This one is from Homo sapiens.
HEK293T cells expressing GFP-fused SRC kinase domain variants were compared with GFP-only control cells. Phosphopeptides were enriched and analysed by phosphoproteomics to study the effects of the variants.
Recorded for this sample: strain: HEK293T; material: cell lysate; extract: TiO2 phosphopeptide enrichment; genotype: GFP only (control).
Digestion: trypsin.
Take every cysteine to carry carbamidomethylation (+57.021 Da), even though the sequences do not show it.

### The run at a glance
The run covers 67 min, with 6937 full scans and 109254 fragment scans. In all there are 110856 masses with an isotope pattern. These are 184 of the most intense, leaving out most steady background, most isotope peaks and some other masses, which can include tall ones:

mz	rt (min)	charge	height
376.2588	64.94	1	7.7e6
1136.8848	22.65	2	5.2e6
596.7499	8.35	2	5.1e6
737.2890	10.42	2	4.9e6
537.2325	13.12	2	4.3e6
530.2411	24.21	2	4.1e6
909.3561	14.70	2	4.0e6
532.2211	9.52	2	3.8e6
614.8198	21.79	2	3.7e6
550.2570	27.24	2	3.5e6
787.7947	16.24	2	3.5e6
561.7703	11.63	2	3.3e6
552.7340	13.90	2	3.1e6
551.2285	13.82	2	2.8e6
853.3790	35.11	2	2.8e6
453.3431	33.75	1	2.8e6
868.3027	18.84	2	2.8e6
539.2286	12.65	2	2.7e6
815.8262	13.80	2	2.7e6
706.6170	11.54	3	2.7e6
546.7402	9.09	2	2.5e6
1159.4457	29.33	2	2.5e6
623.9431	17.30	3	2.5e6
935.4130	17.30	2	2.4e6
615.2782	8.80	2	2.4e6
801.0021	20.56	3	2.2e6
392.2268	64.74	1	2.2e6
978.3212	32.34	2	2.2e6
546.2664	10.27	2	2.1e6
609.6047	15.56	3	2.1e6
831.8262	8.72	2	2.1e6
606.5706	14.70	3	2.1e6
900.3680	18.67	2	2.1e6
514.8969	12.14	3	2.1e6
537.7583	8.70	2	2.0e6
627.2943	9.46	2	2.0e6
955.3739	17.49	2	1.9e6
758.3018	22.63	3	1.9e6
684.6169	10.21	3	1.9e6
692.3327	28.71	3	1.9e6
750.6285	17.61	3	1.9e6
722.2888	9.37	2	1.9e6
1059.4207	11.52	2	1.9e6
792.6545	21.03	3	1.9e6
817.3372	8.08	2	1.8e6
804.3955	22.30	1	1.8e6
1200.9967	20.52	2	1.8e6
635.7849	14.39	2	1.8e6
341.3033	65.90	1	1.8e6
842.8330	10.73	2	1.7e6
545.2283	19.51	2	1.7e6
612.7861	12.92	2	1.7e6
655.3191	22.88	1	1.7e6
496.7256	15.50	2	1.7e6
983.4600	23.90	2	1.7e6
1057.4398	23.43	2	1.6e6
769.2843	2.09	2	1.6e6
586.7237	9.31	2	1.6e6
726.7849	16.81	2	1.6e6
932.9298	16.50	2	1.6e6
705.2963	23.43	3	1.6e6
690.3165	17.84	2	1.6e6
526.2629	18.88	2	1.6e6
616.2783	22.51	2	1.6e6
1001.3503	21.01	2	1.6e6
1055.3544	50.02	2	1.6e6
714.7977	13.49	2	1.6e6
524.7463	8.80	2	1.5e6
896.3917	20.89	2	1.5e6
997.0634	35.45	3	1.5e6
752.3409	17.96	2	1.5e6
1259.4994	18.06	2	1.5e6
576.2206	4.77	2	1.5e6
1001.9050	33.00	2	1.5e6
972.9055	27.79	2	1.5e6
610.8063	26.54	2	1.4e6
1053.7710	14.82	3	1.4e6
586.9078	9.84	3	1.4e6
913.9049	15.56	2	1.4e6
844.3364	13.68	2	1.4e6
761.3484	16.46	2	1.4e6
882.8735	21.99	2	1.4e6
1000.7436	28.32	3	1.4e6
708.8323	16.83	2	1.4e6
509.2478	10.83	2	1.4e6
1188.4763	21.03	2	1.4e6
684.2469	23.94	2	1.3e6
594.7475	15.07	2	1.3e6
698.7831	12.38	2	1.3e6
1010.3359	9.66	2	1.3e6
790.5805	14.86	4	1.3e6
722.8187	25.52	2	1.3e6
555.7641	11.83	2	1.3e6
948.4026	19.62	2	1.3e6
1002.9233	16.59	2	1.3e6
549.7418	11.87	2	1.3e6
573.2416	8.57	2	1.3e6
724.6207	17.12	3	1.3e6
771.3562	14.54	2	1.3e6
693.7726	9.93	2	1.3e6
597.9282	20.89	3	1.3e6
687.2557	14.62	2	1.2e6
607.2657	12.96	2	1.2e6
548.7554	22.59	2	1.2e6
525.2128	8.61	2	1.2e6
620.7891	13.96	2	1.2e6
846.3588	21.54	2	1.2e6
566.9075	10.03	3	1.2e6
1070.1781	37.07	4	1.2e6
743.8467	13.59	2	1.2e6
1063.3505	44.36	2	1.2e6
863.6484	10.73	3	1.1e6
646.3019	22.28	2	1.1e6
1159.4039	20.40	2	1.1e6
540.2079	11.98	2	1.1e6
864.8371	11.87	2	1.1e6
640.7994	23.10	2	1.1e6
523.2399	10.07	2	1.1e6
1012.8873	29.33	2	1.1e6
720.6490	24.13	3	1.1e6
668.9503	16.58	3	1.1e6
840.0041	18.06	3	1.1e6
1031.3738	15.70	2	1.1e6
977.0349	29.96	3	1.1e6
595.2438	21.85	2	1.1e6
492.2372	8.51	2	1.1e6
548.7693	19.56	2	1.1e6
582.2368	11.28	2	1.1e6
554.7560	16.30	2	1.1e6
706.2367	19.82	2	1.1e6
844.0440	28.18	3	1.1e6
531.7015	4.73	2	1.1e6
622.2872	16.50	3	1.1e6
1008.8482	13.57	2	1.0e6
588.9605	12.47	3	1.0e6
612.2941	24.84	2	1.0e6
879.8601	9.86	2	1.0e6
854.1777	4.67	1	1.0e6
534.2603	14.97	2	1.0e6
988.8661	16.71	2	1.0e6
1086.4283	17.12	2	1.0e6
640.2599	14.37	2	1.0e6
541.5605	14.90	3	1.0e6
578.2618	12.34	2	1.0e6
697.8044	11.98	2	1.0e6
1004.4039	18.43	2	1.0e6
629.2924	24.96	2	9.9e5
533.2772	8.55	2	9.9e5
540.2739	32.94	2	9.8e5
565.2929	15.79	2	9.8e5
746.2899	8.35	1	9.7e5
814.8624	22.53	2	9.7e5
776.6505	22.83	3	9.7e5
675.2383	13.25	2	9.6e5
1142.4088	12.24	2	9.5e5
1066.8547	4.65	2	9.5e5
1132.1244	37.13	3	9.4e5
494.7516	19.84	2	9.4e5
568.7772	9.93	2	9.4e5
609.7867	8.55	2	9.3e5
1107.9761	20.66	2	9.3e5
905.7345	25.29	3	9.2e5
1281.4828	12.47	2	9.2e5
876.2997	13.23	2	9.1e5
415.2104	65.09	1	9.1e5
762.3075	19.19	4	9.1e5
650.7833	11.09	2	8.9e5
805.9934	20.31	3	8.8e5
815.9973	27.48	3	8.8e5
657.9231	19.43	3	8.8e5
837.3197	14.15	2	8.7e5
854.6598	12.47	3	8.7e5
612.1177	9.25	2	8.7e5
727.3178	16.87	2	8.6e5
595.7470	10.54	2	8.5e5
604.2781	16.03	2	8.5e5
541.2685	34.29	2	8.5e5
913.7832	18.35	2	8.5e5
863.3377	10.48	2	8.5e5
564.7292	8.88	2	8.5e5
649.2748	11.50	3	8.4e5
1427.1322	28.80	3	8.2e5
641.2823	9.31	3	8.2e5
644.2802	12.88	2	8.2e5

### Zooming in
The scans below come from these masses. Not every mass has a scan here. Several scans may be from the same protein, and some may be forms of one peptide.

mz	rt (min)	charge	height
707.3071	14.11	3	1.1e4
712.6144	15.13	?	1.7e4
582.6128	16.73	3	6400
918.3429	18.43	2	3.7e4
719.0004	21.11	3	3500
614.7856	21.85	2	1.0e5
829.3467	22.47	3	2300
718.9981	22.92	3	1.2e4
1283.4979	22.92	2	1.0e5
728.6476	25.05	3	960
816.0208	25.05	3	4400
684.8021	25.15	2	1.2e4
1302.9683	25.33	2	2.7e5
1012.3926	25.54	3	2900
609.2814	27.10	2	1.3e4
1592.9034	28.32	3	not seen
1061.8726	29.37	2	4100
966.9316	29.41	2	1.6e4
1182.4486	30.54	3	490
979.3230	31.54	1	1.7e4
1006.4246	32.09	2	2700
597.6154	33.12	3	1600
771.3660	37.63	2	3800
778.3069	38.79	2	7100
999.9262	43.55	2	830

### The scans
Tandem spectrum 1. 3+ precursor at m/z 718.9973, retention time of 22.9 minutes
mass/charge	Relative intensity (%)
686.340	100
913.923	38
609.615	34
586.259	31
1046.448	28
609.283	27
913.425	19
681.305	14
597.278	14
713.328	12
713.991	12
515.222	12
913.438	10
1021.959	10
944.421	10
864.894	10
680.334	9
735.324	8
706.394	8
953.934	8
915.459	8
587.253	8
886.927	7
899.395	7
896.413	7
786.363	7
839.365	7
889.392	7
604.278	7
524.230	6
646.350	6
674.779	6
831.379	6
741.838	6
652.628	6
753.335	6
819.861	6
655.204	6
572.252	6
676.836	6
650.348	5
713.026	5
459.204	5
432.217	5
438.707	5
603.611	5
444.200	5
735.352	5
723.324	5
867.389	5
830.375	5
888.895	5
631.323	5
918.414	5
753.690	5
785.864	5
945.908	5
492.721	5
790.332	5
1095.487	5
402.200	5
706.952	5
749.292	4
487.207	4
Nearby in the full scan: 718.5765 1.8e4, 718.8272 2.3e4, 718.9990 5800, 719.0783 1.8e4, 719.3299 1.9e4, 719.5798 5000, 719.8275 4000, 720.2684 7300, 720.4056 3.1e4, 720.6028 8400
Peak labels:
- 432.217: y(3) +QER
- 915.459: y(8)
- 674.779: y(11)^2 +S[Phospho]HE
- 839.365: y(14)^2 +VET
- 888.895: y(15)^2 +V
- 681.305: y(17)^3 +HQ
- 706.394: b(6)
- 944.421: y(16)-NH3^2
- 686.340: p-H3PO4^3
- 713.328: p-NH3^3
- 889.392: y(15)^2 M+1
Leading candidate: LHQVVETS[Phospho]HEDLPASQER [likely, 70%]; or LHQVVETSHEDLPAS[Phospho]QER [unlikely, 10%]; or LHQVVET[Phospho]SHEDLPASQER [unlikely, 10%]
The site of the modification is ambiguous.

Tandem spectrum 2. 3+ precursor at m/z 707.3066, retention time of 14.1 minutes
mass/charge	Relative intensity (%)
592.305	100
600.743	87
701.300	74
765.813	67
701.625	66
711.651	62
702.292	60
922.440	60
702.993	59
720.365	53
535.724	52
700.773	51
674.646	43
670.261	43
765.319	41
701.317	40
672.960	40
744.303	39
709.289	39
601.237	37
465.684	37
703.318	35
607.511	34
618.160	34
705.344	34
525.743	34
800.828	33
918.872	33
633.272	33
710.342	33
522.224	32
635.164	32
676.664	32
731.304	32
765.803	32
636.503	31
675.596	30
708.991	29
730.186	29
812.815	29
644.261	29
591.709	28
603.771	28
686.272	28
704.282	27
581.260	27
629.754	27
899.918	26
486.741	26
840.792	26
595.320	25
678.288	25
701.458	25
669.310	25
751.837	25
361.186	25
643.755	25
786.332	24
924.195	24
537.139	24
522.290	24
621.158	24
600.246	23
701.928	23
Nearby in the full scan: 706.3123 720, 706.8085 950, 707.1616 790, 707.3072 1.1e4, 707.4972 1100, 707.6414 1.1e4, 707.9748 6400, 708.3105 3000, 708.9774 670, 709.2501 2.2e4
Peak labels:
- 592.305: y(6)
- 720.365: y(7) +Q
- 525.743: y(10)^2 +ESN
- 535.724: b(8)^2
- 600.246: b(9)^2 +E
- 643.755: b(10)^2 +S
- 700.773: b(11)^2 +N
- 581.260: y(11)-H2O^2
- 674.646: p-H3PO4^3
- 701.300: p-H2O^3
- 701.625: p-NH3^3
- 644.261: b(10)^2 M+1
Leading candidate: KRSWSS[Phospho]EEESNQATGTSR [unlikely, 30%]; or KRSWS[Phospho]SEEESNQATGTSR [unlikely, 25%]; or KRS[Phospho]WSSEEESNQATGTSR [unlikely, 25%]; or something unlisted [unlikely, 20%]
The site of the modification is ambiguous.

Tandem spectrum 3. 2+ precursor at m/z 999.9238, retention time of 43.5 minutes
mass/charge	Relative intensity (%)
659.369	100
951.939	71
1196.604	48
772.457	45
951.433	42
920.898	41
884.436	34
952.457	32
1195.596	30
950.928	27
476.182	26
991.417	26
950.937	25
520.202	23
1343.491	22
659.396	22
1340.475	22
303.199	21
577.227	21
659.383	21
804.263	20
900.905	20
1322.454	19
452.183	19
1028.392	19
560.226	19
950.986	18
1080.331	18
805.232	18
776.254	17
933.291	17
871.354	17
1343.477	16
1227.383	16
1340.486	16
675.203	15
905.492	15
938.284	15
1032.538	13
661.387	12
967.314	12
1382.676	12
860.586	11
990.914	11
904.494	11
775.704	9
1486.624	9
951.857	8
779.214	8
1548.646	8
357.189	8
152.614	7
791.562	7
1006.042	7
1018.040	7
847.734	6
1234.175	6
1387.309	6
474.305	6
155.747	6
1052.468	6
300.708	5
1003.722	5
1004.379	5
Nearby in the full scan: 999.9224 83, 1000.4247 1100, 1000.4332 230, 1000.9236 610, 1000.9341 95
Peak labels:
- 303.199: y(3) +GVK
- 659.369: y(7)
- 772.457: y(8) +L
- 1032.538: y(10) +EM
- 1195.596: y(11) +Y
- 1548.646: y(14) +S[Phospho]GE
- 920.898: y(16)^2 +YE
- 675.203: b(6)
- 967.314: b(8) +EY
- 1227.383: b(10) +EM
- 1340.475: b(11) +L
- 520.202: b(5)-H3PO4
- 577.227: b(6)-H3PO4
- 1322.454: b(11)-H2O
- 950.937: p-H3PO4^2
- 990.914: p-H2O^2
- 991.417: p-NH3^2
- 951.433: p-H3PO4^2 M+1
- 951.939: p-H3PO4^2 M+2
Leading candidate: TGYES[Phospho]GEYEMLGEGLGVK [probable, 90%]; or T[Phospho]GYESGEYEMLGEGLGVK [unlikely, 5%]
The site of the modification is ambiguous.

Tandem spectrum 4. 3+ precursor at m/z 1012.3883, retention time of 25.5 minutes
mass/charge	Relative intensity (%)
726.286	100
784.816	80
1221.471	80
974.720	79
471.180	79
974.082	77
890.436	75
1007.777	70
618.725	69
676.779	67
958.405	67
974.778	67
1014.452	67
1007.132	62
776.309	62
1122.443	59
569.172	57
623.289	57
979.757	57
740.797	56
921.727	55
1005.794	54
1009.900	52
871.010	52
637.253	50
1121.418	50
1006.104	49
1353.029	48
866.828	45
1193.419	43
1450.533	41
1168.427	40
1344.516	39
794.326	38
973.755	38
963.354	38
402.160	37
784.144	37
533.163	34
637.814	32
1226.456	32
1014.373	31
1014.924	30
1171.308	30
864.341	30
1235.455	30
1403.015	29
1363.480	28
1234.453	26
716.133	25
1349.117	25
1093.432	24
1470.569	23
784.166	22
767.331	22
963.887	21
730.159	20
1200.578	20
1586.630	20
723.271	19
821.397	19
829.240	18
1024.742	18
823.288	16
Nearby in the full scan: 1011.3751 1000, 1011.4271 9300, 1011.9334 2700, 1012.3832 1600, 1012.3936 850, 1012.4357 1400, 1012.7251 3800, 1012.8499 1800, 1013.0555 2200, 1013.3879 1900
Peak labels:
- 1234.453: y(10)
- 1363.480: y(11) +E
- 1450.533: y(12) +S
- 1121.418: y(19)^2
- 1221.471: y(21)^2 +EA
- 723.271: b(8)
- 794.326: b(9) +A
- 676.779: y(12)-H3PO4^2
- 402.160: b(5)-H2O
- 776.309: b(9)-H2O
- 1093.432: b(12)-H2O
- 1235.455: y(10) M+1
Leading candidate: SSSSASSEASETCQSVSECSS[Phospho]PTSDWSK [possible, 45%]; or SSSSASSEASETCQSVSECS[Phospho]SPTSDWSK [unlikely, 10%]; or something unlisted [possible, 45%]
The site of the modification is ambiguous.

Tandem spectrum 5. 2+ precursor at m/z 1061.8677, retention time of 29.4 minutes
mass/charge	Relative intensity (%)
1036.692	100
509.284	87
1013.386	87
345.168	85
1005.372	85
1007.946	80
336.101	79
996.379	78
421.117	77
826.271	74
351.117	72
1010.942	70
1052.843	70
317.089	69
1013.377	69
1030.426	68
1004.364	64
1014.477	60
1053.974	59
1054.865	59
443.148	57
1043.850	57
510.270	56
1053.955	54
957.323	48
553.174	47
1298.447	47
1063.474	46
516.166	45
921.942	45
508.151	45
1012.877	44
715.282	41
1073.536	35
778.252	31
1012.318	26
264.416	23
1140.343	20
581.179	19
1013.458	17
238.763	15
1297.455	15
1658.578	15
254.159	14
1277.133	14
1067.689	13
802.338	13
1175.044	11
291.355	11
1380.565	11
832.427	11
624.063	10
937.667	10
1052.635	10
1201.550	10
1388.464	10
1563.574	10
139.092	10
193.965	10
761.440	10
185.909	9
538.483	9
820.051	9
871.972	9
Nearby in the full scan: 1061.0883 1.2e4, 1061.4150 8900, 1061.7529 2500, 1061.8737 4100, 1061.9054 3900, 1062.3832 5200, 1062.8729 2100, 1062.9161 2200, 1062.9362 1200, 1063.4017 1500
Peak labels:
- 1297.455: y(10)
- 553.174: b(5)
- 826.271: b(8) +SAD
- 351.117: a(3)
- 1012.877: p-H3PO4^2
- 1052.843: p-H2O^2
- 1013.377: p-H3PO4^2 M+1
- 1013.386: p-H3PO4^2 M+1
Leading candidate: CSMSSSADFSDEDDFS[Phospho]QK [possible, 55%]; or something unlisted [possible, 45%]

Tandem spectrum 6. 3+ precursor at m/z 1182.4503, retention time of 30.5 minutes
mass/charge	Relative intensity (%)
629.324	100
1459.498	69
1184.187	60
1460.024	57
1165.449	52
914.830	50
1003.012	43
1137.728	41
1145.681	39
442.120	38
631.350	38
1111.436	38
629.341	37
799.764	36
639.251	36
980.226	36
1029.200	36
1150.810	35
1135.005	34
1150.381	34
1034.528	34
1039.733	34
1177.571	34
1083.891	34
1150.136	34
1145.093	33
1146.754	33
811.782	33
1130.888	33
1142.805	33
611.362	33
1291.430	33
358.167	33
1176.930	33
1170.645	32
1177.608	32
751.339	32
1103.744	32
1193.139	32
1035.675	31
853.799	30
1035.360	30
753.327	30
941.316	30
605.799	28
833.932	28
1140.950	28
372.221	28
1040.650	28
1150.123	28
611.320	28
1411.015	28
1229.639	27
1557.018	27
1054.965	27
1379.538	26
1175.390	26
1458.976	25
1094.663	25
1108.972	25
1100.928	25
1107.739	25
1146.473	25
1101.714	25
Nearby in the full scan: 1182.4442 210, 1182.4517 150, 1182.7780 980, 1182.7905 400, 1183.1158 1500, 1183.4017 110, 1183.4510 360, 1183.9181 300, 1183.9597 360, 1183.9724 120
Peak labels:
- 1035.360: y(8)
- 639.251: y(10)^2 +IE
- 1083.891: y(18)^2
- 358.167: b(5)
- 629.324: b(8) +TGI
- 611.320: b(8)-H2O
Leading candidate: GASAATGIPLES[Phospho]DEDSNDNDNDIENENCM[Oxidation]HTN [possible, 40%]; or GASAATGIPLESDEDS[Phospho]NDNDNDIENENCM[Oxidation]HTN [unlikely, 15%]; or something unlisted [possible, 45%]
The site of the modification is ambiguous.

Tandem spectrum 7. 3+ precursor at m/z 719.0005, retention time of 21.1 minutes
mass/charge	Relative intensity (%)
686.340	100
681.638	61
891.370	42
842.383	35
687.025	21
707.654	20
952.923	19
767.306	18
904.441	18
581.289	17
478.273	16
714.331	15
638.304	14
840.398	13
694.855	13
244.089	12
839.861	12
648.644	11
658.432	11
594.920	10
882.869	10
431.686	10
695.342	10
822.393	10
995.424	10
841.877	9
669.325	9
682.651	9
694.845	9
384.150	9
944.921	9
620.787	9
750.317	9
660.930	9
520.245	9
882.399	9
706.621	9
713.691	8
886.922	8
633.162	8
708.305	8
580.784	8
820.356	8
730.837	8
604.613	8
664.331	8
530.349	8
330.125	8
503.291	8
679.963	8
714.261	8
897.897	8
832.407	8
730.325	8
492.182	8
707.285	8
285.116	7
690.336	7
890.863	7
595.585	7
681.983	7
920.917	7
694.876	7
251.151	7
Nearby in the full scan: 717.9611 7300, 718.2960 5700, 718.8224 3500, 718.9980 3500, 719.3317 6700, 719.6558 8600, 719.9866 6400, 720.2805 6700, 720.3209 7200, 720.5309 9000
Peak labels:
- 767.306: y(6)
- 384.150: y(6)^2
- 995.424: y(8) +DL
- 952.923: y(16)^2
- 251.151: b(2) +LH
- 478.273: b(4) +QV
- 580.784: b(10)^2
- 638.304: b(11)^2 +D
- 694.845: b(12)^2 +L
- 669.325: y(6)-H3PO4
- 686.340: p-H3PO4^3
- 695.342: b(12)^2 M+1
Leading candidate: LHQVVETSHEDLPAS[Phospho]QER [probable, 90%]

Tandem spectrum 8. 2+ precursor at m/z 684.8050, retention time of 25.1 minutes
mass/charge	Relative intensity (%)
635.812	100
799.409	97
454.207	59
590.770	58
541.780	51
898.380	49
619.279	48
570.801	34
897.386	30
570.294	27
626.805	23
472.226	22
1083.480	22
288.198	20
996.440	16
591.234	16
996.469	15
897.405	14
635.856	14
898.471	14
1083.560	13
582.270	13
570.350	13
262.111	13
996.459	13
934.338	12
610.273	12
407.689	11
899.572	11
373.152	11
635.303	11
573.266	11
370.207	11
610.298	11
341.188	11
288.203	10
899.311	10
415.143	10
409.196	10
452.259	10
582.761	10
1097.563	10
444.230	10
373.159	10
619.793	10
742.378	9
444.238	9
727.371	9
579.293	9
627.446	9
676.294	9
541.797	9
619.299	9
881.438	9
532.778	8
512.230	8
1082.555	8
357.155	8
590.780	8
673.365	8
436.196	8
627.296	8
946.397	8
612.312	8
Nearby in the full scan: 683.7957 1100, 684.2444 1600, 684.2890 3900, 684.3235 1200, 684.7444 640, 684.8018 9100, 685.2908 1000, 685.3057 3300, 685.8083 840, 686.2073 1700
Peak labels:
- 288.203: y(2) +LR
- 673.365: y(5) +QQE
- 897.386: y(7) +GS[Phospho]
- 996.459: y(8) +V
- 1083.480: y(9) +S
- 590.770: y(10)^2 +P
- 619.279: y(11)^2 +G
- 373.152: b(4)
- 472.226: b(5) +V
- 742.378: y(6)-H3PO4
- 799.409: y(7)-H3PO4
- 898.471: y(8)-H3PO4
- 1082.555: y(10)-H3PO4
- 541.780: y(10)-H3PO4^2
- 570.294: y(11)-H3PO4^2
- 610.273: y(11)-H2O^2
- 454.207: b(5)-H2O
- 934.338: b(9)-H2O
- 444.230: a(5)
- 635.812: p-H3PO4^2
- 676.294: p-NH3^2
- 570.801: y(11)-H3PO4^2 M+1
Leading candidate: MGPSVGS[Phospho]QQELR [confident, 99%]

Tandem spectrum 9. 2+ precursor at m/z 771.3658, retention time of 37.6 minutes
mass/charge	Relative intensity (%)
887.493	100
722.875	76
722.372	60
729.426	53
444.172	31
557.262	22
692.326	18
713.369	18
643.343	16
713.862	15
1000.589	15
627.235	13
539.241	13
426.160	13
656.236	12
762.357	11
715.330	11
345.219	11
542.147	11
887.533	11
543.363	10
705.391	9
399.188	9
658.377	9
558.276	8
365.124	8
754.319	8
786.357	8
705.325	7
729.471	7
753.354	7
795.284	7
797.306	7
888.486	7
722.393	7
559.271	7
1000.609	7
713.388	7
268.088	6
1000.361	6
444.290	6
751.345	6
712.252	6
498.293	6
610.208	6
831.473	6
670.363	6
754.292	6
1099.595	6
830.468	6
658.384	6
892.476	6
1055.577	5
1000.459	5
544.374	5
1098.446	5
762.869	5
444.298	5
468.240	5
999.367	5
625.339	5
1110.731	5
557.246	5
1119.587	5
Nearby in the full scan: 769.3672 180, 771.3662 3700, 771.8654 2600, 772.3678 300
Peak labels:
- 345.219: y(3) +LGR
- 444.290: y(4) +V
- 543.363: y(5) +V
- 658.384: y(6) +D
- 729.426: y(7) +A
- 830.468: y(8) +T
- 887.493: y(9) +G
- 1000.589: y(10) +L
- 692.326: y(13)^2 +ST[Phospho]D
- 542.147: b(5)
- 712.252: b(7) +LG
- 999.367: b(10) +TAD
- 1098.446: b(11) +V
- 643.343: y(13)-H3PO4^2
- 444.172: b(5)-H3PO4
- 557.262: b(6)-H3PO4
- 715.330: b(8)-H3PO4
- 795.284: b(8)-H2O
- 786.357: b(9)-H3PO4
- 1000.459: b(11)-H3PO4
- 722.372: p-H3PO4^2
- 762.357: p-H2O^2
- 722.875: p-H3PO4^2 M+1
- 831.473: y(8) M+1
Leading candidate: SAST[Phospho]DLGTADVVLGR [likely, 70%]; or SAS[Phospho]TDLGTADVVLGR [unlikely, 25%]
The site of the modification is ambiguous.

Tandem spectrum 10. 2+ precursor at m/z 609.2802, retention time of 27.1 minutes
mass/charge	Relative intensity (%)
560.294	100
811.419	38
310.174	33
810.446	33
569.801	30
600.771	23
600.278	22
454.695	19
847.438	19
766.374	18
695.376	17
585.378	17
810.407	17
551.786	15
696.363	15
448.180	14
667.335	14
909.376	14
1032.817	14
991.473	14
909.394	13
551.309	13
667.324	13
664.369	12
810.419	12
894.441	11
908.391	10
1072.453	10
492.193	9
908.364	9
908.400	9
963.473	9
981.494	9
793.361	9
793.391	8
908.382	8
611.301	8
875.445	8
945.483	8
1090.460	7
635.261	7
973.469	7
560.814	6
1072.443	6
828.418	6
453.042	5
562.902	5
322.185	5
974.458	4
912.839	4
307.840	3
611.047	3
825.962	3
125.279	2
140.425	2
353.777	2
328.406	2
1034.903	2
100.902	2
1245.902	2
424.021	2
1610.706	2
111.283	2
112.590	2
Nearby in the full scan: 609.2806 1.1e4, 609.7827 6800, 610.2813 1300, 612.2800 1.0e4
Peak labels:
- 310.174: y(2) +YK
- 667.335: y(5) +LED
- 894.441: y(7) +LN
- 793.361: b(6)
- 908.391: b(7) +D
- 454.695: b(7)^2
- 963.473: y(8)-H3PO4
- 695.376: b(6)-H3PO4
- 810.407: b(7)-H3PO4
- 973.469: b(8)-H3PO4
- 560.294: p-H3PO4^2
- 600.278: p-H2O^2
- 600.771: p-NH3^2
Leading candidate: RS[Phospho]LNLEDYK [confident, 98%]

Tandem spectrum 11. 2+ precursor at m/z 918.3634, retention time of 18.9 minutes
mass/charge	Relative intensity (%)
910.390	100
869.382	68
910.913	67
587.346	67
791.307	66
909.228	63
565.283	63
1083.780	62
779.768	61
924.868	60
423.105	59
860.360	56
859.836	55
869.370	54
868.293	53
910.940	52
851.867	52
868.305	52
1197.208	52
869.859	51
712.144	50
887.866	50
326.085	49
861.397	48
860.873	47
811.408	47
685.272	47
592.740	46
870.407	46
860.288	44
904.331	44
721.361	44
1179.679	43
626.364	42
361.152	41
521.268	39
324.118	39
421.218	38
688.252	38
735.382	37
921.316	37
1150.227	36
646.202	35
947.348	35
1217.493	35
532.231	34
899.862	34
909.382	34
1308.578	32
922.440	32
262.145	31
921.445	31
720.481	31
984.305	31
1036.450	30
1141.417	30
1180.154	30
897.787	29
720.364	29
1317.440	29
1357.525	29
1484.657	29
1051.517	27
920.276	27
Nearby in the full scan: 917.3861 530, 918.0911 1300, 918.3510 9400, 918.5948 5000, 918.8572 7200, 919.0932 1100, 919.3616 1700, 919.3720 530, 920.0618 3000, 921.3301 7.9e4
Peak labels:
- 521.268: y(5)
- 720.364: y(7) +QA
- 921.445: y(9) +SN
- 1308.578: y(12) +EEE
- 423.105: b(3)-H2O
- 688.252: b(6)-H3PO4
- 904.331: b(8)-H3PO4
- 984.305: b(8)-H2O
- 1217.493: b(11)-H3PO4
- 326.085: a(2)
- 869.370: p-H3PO4^2
- 922.440: y(9) M+1
Leading candidate: S[Phospho]WSSEEESNQATGTSR [likely, 65%]; or SWSS[Phospho]EEESNQATGTSR [unlikely, 15%]; or SWS[Phospho]SEEESNQATGTSR [unlikely, 5%]
The site of the modification is ambiguous.

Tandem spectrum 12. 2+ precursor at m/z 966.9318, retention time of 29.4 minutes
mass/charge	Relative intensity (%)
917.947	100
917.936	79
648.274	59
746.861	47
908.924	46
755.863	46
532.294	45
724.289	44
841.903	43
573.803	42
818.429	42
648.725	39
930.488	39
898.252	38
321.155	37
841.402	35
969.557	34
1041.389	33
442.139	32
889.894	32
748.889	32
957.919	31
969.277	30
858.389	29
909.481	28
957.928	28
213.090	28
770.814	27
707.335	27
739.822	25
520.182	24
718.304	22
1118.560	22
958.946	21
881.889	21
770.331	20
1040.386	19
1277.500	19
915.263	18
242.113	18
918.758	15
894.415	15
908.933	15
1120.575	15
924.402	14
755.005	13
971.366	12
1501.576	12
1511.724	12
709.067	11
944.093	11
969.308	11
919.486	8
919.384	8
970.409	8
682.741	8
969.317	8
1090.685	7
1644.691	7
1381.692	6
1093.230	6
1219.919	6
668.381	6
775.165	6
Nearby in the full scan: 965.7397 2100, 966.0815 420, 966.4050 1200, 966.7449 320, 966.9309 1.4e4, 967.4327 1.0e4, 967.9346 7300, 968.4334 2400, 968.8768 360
Peak labels:
- 707.335: y(13)^2
- 755.863: y(14)^2 +P
- 889.894: y(16)^2 +ST[Phospho]
- 242.113: b(3) +GPS
- 520.182: b(5) +T[Phospho]P
- 648.274: b(6) +K
- 1040.386: b(10)
- 746.861: y(14)-H2O^2
- 739.822: b(15)-H3PO4^2
- 917.936: p-H3PO4^2
- 957.919: p-H2O^2
Leading candidate: GPST[Phospho]PKS[Phospho]PGASNFSTLPK [likely, 75%]; or something unlisted [unlikely, 25%]

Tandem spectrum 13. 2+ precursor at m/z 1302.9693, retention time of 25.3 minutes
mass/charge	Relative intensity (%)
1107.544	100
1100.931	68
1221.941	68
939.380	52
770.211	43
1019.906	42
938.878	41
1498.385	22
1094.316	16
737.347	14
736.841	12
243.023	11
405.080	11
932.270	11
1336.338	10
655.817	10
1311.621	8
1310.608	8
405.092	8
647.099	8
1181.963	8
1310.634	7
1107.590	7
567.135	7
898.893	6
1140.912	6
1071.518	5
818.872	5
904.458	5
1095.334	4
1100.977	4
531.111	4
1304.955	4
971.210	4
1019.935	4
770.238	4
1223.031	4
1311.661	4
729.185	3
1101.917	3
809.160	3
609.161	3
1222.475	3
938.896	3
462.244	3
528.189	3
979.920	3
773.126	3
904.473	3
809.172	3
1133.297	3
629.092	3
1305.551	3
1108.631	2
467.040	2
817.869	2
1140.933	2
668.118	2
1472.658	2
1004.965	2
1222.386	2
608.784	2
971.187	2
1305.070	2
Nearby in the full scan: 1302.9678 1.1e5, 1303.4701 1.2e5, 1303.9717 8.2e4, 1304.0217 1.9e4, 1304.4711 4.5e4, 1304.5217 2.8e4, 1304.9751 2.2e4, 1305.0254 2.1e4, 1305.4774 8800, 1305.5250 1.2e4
Peak labels:
- 1472.658: y(12)
- 736.841: y(12)^2
- 1100.931: y(17)^2
- 737.347: y(12)^2 M+1
Leading candidate: ECDHS[Phospho]QT[Phospho]DSLEDEEIEAFYK [unlikely, 25%]; or ECDHS[Phospho]QTDS[Phospho]LEDEEIEAFYK [unlikely, 20%]; or ECDHSQT[Phospho]DS[Phospho]LEDEEIEAFYK [unlikely, 5%]; or ECDHSQTDS[Phospho]LEDEEIEAFY[Phospho]K [unlikely, 5%]; or something unlisted [possible, 45%]
The site of the modification is ambiguous.

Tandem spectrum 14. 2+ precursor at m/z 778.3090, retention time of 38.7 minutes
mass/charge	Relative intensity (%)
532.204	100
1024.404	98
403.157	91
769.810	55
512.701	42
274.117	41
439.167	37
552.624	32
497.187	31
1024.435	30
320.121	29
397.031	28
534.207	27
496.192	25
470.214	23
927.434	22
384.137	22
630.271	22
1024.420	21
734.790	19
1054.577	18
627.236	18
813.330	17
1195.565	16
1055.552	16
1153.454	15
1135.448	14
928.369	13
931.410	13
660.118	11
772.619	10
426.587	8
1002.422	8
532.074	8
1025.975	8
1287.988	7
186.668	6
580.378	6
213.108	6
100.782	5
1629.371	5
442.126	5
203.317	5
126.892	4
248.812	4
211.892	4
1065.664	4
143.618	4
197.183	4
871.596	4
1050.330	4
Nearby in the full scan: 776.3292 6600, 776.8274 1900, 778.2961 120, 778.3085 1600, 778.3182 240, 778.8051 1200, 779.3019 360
Peak labels:
- 439.167: y(3) +S[Phospho]PR
- 496.192: y(4) +G
- 627.236: y(5) +M
- 1024.404: y(8) +PNW
- 512.701: y(8)^2
- 1153.454: y(9) +E
- 734.790: y(11)^2 +WE
- 274.117: b(2) +SW
- 403.157: b(3) +E
- 532.204: b(4) +E
- 1135.448: y(9)-H2O
Leading candidate: SWEEPNWMGS[Phospho]PR [confident, 99%]

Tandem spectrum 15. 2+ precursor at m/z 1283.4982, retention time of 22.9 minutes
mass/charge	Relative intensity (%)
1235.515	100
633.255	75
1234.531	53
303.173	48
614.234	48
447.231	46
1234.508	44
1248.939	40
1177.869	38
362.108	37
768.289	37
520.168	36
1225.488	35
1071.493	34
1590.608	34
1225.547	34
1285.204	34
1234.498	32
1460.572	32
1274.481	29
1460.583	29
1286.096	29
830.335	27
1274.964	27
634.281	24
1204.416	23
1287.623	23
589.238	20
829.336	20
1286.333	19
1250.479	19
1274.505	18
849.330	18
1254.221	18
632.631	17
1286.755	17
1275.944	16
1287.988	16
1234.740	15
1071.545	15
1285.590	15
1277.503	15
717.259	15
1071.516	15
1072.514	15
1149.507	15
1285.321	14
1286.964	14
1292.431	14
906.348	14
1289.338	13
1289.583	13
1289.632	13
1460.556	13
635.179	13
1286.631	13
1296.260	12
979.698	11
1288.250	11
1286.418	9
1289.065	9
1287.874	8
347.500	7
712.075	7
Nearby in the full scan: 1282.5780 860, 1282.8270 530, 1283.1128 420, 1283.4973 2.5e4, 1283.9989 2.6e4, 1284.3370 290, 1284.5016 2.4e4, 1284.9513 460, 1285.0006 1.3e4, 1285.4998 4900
Peak labels:
- 303.173: y(2) +QR
- 447.231: y(4) +GS
- 614.234: y(5) +S[Phospho]
- 1460.572: y(14)
- 520.168: b(5)
- 633.255: b(6) +I
- 1250.479: b(12)
- 830.335: b(8)-H2O
- 1234.508: p-H3PO4^2
- 1274.481: p-H2O^2
- 1274.964: p-NH3^2
Leading candidate: GTMDDISQEEGSSQGEDSVS[Phospho]GSQR [possible, 50%]; or GTMDDISQEEGSSQGEDS[Phospho]VSGSQR [unlikely, 15%]; or GTMDDISQEEGSSQGEDSVSGS[Phospho]QR [unlikely, 10%]; or GTMDDISQEEGSS[Phospho]QGEDSVSGSQR [unlikely, 10%]; or something unlisted [unlikely, 15%]
The site of the modification is ambiguous.

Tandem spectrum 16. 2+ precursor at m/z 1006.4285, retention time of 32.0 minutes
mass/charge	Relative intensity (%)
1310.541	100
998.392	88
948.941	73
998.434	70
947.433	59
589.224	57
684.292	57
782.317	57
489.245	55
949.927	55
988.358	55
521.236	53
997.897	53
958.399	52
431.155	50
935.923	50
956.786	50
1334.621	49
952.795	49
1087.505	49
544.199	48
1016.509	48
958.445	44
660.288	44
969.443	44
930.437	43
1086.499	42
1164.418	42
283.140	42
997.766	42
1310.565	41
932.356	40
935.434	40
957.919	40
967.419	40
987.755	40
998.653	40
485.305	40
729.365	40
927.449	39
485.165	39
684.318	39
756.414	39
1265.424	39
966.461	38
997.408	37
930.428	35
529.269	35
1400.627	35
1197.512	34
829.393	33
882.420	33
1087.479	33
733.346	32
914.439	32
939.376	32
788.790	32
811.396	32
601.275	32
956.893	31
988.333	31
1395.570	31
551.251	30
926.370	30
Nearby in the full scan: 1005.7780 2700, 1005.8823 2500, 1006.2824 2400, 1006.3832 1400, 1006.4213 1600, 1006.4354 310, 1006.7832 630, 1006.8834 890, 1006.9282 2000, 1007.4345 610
Peak labels:
- 521.236: y(4)
- 829.393: y(7) +PNP
- 1310.541: y(11)
- 589.224: b(6)
- 601.275: y(5)-NH3
- 485.165: b(5)-NH3
- 684.292: b(7)-H2O
- 997.408: p-H2O^2
- 997.897: p-NH3^2
- 998.392: p-NH3^2 M+1
Leading candidate: NGN[Deamidated]TNSLNLSS[Phospho]PNPMENK [unlikely, 15%]; or N[Deamidated]GNTNSLNLSS[Phospho]PNPMENK [unlikely, 15%]; or NGNTN[Deamidated]SLNLSS[Phospho]PNPMENK [unlikely, 10%]; or something unlisted [possible, 60%]

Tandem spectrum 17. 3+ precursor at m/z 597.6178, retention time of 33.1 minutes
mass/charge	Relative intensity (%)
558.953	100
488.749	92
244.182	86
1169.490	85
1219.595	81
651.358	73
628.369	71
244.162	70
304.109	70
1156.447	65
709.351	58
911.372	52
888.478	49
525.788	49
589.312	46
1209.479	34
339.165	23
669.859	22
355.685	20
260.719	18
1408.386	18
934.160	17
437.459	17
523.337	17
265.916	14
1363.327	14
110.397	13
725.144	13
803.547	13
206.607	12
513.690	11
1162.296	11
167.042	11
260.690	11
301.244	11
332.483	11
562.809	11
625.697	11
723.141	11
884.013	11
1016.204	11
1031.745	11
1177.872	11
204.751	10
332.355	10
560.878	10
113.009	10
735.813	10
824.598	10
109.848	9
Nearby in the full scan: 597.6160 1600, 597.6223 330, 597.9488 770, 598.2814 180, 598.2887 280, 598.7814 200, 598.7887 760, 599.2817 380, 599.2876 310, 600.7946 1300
Peak labels:
- 244.162: y(2) +PK
- 628.369: y(6)
- 888.478: y(8) +PY
Leading candidate: S[Phospho]ESAPTLHPYSPLSPK [unlikely, 35%]; or SES[Phospho]APTLHPYSPLSPK [unlikely, 15%]; or SESAPT[Phospho]LHPYSPLSPK [unlikely, 10%]; or something unlisted [possible, 40%]
The site of the modification is ambiguous.

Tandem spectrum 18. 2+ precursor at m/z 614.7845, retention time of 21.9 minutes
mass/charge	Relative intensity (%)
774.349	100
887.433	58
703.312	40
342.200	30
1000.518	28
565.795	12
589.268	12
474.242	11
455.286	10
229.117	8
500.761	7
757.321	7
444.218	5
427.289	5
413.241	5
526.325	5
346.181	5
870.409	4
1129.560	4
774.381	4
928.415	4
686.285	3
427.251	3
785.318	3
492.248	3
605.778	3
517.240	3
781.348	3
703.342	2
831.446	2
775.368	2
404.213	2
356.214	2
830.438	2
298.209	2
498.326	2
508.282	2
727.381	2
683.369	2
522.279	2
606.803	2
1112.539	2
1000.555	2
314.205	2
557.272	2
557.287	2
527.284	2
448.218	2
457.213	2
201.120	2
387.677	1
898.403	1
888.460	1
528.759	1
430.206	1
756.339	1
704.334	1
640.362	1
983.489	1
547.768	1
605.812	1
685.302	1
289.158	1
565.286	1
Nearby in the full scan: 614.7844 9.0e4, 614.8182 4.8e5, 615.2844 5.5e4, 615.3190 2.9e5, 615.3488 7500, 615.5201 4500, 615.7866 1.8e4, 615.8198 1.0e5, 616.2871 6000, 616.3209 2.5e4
Peak labels:
- 404.213: y(3) +QEK
- 781.348: y(6) +S[Phospho]PI
- 928.415: y(7) +F
- 528.759: y(8)^2 +K
- 557.272: y(9)^2 +G
- 448.218: b(4)
- 683.369: y(6)-H3PO4
- 830.438: y(7)-H3PO4
- 508.282: y(9)-H3PO4^2
- 430.206: b(4)-H2O
- 517.240: b(5)-H3PO4
- 727.381: b(7)-H3PO4
- 565.795: p-H3PO4^2
- 605.778: p-H2O^2
Leading candidate: DGKFS[Phospho]PIQEK [probable, 90%]
Further peaks fit a co-eluting peptide: VEIIANDQGNR, 2+, precursor 614.82. Ions: b(2) 229.117, b(3) 342.200, y(3) 346.181, b(4) 455.286, y(4) 474.242, b(5) 526.325, y(5) 589.268, b(6) 640.362, y(6) 703.312, y(7) 774.349, y(8) 887.433, y(9) 1000.518, y(10) 1129.560

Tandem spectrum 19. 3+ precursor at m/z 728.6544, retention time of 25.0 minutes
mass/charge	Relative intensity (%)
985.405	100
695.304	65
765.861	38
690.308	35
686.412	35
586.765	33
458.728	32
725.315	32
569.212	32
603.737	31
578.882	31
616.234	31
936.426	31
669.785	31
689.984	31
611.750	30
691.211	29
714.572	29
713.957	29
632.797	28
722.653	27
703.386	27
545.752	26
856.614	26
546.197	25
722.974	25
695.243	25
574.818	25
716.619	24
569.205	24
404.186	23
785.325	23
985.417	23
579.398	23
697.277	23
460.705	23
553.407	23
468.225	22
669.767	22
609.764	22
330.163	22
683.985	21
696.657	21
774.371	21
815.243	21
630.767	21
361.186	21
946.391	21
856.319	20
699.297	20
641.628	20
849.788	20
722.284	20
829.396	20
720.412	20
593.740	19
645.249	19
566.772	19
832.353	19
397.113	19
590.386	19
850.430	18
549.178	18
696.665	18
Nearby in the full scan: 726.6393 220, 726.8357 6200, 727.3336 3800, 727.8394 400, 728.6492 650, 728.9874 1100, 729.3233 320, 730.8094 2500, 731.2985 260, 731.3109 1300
Peak labels:
- 985.405: y(17)^2
- 330.163: b(3) +TLD
- 829.396: y(7)-H2O
- 458.728: y(8)-H3PO4^2
- 832.353: y(14)-NH3^2
- 936.426: y(17)-H3PO4^2
- 946.391: b(17)-H2O^2
- 722.653: p-H2O^3
- 722.974: p-NH3^3
Leading candidate: TLDSSAEDHTLS[Phospho]EQDSIQK [unlikely, 35%]; or TLDSSAEDHTLSEQDS[Phospho]IQK [unlikely, 15%]; or TLDSSAEDHT[Phospho]LSEQDSIQK [unlikely, 5%]; or something unlisted [possible, 45%]
The site of the modification is ambiguous.

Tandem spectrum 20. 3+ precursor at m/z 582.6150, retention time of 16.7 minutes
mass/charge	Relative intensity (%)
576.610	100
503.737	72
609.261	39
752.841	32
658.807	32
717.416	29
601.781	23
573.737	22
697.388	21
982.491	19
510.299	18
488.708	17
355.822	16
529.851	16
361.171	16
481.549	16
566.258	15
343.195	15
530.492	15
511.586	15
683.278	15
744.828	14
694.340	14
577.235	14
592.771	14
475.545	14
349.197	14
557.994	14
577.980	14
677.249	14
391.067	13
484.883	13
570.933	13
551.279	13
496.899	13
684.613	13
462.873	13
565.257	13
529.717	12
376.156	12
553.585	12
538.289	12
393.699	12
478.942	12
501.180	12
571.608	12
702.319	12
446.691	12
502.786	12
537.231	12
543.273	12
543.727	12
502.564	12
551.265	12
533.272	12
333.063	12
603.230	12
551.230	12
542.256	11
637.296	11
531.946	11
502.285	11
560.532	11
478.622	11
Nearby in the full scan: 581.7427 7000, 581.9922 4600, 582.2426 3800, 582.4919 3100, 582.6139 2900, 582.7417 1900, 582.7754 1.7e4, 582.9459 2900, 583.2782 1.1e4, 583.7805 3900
Peak labels:
- 609.261: y(5)
- 551.265: y(9)^2
- 601.781: y(10)^2 +T
- 658.807: y(11)^2 +N
- 702.319: y(12)^2 +S
- 752.841: y(13)^2 +T
- 343.195: b(3) +QLT
- 542.256: y(9)-H2O^2
- 592.771: y(10)-H2O^2
- 982.491: b(9)-H2O
- 576.610: p-H2O^3
Leading candidate: QLTSNTVQQHPST[Phospho]PK [possible, 60%]; or QLTSNTVQQHPS[Phospho]TPK [unlikely, 30%]
The site of the modification is ambiguous.

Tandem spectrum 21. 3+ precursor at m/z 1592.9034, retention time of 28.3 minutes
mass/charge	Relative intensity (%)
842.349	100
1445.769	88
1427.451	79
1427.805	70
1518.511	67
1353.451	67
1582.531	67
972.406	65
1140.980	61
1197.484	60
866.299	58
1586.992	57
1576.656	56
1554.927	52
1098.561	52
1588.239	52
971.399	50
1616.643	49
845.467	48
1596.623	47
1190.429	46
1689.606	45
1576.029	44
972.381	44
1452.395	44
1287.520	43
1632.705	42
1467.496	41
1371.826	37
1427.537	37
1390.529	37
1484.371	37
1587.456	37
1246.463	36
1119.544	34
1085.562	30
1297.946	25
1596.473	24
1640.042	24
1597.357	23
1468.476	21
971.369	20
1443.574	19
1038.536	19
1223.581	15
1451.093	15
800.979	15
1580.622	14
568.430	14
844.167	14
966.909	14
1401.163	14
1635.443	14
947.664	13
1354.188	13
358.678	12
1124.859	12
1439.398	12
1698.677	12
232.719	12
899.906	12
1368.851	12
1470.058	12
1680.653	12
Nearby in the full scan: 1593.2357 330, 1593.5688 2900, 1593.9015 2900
Peak labels:
- 1467.496: y(24)^2
- 1640.042: y(27)^2 +EDT
- 842.349: b(7)
- 971.369: b(8) +E
- 1197.484: b(10) +PE
Leading candidate: VEEEPEEEPEETAEDTTEDTEQDEDEEMDVGT[Phospho]DEEEET[Phospho]AK [unlikely, 25%]; or VEEEPEEEPEETAEDTTEDT[Phospho]EQDEDEEMDVGTDEEEET[Phospho]AK [unlikely, 10%]; or VEEEPEEEPEETAEDTT[Phospho]EDTEQDEDEEMDVGTDEEEET[Phospho]AK [unlikely, 5%]; or VEEEPEEEPEET[Phospho]AEDTTEDTEQDEDEEMDVGTDEEEET[Phospho]AK [unlikely, 5%]; or something unlisted [possible, 55%]
The site of the modification is ambiguous.

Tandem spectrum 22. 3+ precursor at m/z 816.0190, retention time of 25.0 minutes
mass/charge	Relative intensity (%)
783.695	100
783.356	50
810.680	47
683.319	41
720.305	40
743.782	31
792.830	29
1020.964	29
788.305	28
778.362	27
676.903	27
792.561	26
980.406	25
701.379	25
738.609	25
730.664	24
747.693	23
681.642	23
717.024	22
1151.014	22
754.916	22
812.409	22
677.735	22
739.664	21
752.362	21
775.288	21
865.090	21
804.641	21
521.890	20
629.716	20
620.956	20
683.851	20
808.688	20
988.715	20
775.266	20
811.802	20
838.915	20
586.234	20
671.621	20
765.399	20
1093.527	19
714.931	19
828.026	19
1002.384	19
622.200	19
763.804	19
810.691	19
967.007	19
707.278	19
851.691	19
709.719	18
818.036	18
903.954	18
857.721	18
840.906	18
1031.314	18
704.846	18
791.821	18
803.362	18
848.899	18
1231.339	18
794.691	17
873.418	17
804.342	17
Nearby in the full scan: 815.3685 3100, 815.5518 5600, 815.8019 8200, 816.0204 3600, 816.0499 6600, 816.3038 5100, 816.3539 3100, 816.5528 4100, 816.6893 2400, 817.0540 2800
Peak labels:
- 701.379: y(12)^2
- 765.399: y(13)^2 +Q
- 848.899: y(14)^2 +S[Phospho]
- 1020.964: y(17)^2 +ESQ
- 622.200: b(5)
- 629.716: b(10)^2
- 743.782: b(12)^2 +DL
- 783.356: p-H3PO4^3
- 794.691: p-CH4SO^3
- 783.695: p-H3PO4^3 M+1
Leading candidate: M[Oxidation]EEESQS[Phospho]QGRDLTLEENQVK [likely, 70%]; or M[Oxidation]EEESQSQGRDLT[Phospho]LEENQVK [unlikely, 15%]; or M[Oxidation]EEES[Phospho]QSQGRDLTLEENQVK [unlikely, 5%]
The site of the modification is ambiguous.

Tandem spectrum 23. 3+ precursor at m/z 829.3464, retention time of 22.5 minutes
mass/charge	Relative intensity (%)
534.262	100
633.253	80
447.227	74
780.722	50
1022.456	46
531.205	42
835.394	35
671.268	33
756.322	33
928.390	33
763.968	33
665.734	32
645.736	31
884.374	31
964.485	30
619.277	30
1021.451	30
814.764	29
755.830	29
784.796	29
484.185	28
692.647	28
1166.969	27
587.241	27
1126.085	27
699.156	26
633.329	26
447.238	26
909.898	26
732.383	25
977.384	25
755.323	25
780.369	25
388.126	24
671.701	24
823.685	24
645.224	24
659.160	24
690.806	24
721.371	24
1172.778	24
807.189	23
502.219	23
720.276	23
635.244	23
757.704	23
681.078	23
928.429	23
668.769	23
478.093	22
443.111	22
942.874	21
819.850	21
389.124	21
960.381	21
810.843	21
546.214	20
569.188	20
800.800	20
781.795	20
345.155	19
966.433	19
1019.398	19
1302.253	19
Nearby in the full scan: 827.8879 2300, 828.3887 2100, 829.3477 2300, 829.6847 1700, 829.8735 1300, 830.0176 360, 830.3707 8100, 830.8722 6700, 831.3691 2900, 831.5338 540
Peak labels:
- 447.227: y(4)
- 534.262: y(5) +S
- 633.329: y(6) +V
- 835.394: y(8) +DS
- 1021.451: y(10) +GE
- 690.806: y(14)^2
- 755.323: y(15)^2 +E
- 819.850: y(16)^2 +E
- 633.253: b(6)
- 977.384: b(9) +SQE
- 502.219: y(10)-H2O^2
- 810.843: y(16)-H2O^2
- 755.830: y(15)^2 M+1
Leading candidate: GTMDDISQEEGSSQGEDSVSGSQR [probable, 90%]

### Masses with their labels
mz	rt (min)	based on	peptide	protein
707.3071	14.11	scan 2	KRSWSS[Phospho]EEESNQATGTSR (site uncertain)	FBH1
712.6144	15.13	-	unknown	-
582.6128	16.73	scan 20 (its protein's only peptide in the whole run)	QLTSNTVQQHPST[Phospho]PK (site uncertain)	NFAT5 (rests on one peptide)
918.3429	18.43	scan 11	S[Phospho]WSSEEESNQATGTSR (site uncertain)	FBH1
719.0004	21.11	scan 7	LHQVVETSHEDLPAS[Phospho]QER	BUB1
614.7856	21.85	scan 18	DGKFS[Phospho]PIQEK	BUB1
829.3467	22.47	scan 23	GTMDDISQEEGSSQGEDSVSGSQR	SMC1A
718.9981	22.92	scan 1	LHQVVETS[Phospho]HEDLPASQER (site uncertain)	BUB1
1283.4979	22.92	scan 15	GTMDDISQEEGSSQGEDSVS[Phospho]GSQR (site uncertain)	SMC1A
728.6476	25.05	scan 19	TLDSSAEDHTLS[Phospho]EQDSIQK (only a guess)	MYNN, if the peptide is right
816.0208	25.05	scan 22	M[Oxidation]EEESQS[Phospho]QGRDLTLEENQVK (site uncertain)	SMC1A
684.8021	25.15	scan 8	MGPSVGS[Phospho]QQELR	BUB1
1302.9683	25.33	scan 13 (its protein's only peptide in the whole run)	ECDHS[Phospho]QT[Phospho]DSLEDEEIEAFYK (only a guess)	PLCD1, if the peptide is right (rests on one peptide)
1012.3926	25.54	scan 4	SSSSASSEASETCQSVSECSS[Phospho]PTSDWSK (only a guess)	MTSS2, if the peptide is right
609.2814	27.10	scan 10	RS[Phospho]LNLEDYK	RTF1
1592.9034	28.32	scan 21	VEEEPEEEPEETAEDTTEDTEQDEDEEMDVGT[Phospho]DEEEET[Phospho]AK (only a guess)	HSP90B1, if the peptide is right
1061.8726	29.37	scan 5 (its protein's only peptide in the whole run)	CSMSSSADFSDEDDFS[Phospho]QK (uncertain)	DST, if the peptide is right (rests on one peptide)
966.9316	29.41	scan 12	GPST[Phospho]PKS[Phospho]PGASNFSTLPK (uncertain)	USP15, if the peptide is right
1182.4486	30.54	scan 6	GASAATGIPLES[Phospho]DEDSNDNDNDIENENCM[Oxidation]HTN (only a guess)	USP15, if the peptide is right
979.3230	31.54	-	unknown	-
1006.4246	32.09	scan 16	NGN[Deamidated]TNSLNLSS[Phospho]PNPMENK (only a guess)	TNRC6B, if the peptide is right
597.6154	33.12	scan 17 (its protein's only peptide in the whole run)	S[Phospho]ESAPTLHPYSPLSPK (only a guess)	PPP1R13L, if the peptide is right (rests on one peptide)
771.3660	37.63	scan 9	SAST[Phospho]DLGTADVVLGR (site uncertain)	R3HDM2
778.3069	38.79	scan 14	SWEEPNWMGS[Phospho]PR	MIEF1
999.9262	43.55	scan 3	TGYES[Phospho]GEYEMLGEGLGVK (site uncertain)	DCTN2

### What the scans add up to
- Scans 1, 7, 8 and 18: 3 peptides of Mitotic checkpoint serine/threonine-protein kinase BUB1 (BUB1, O43683). These scans cover residues 300-317, 325-336 and 651-660 of its 1085 residues.
- Scans 2 and 11: 2 peptides of F-box DNA helicase 1 (FBH1, Q8NFZ0). These scans cover residues 122-139 of its 1043 residues.
- Scans 15, 22 and 23: 2 peptides of Structural maintenance of chromosomes protein 1A (SMC1A, Q14683). These scans cover residues 354-373 and 945-968 of its 1233 residues.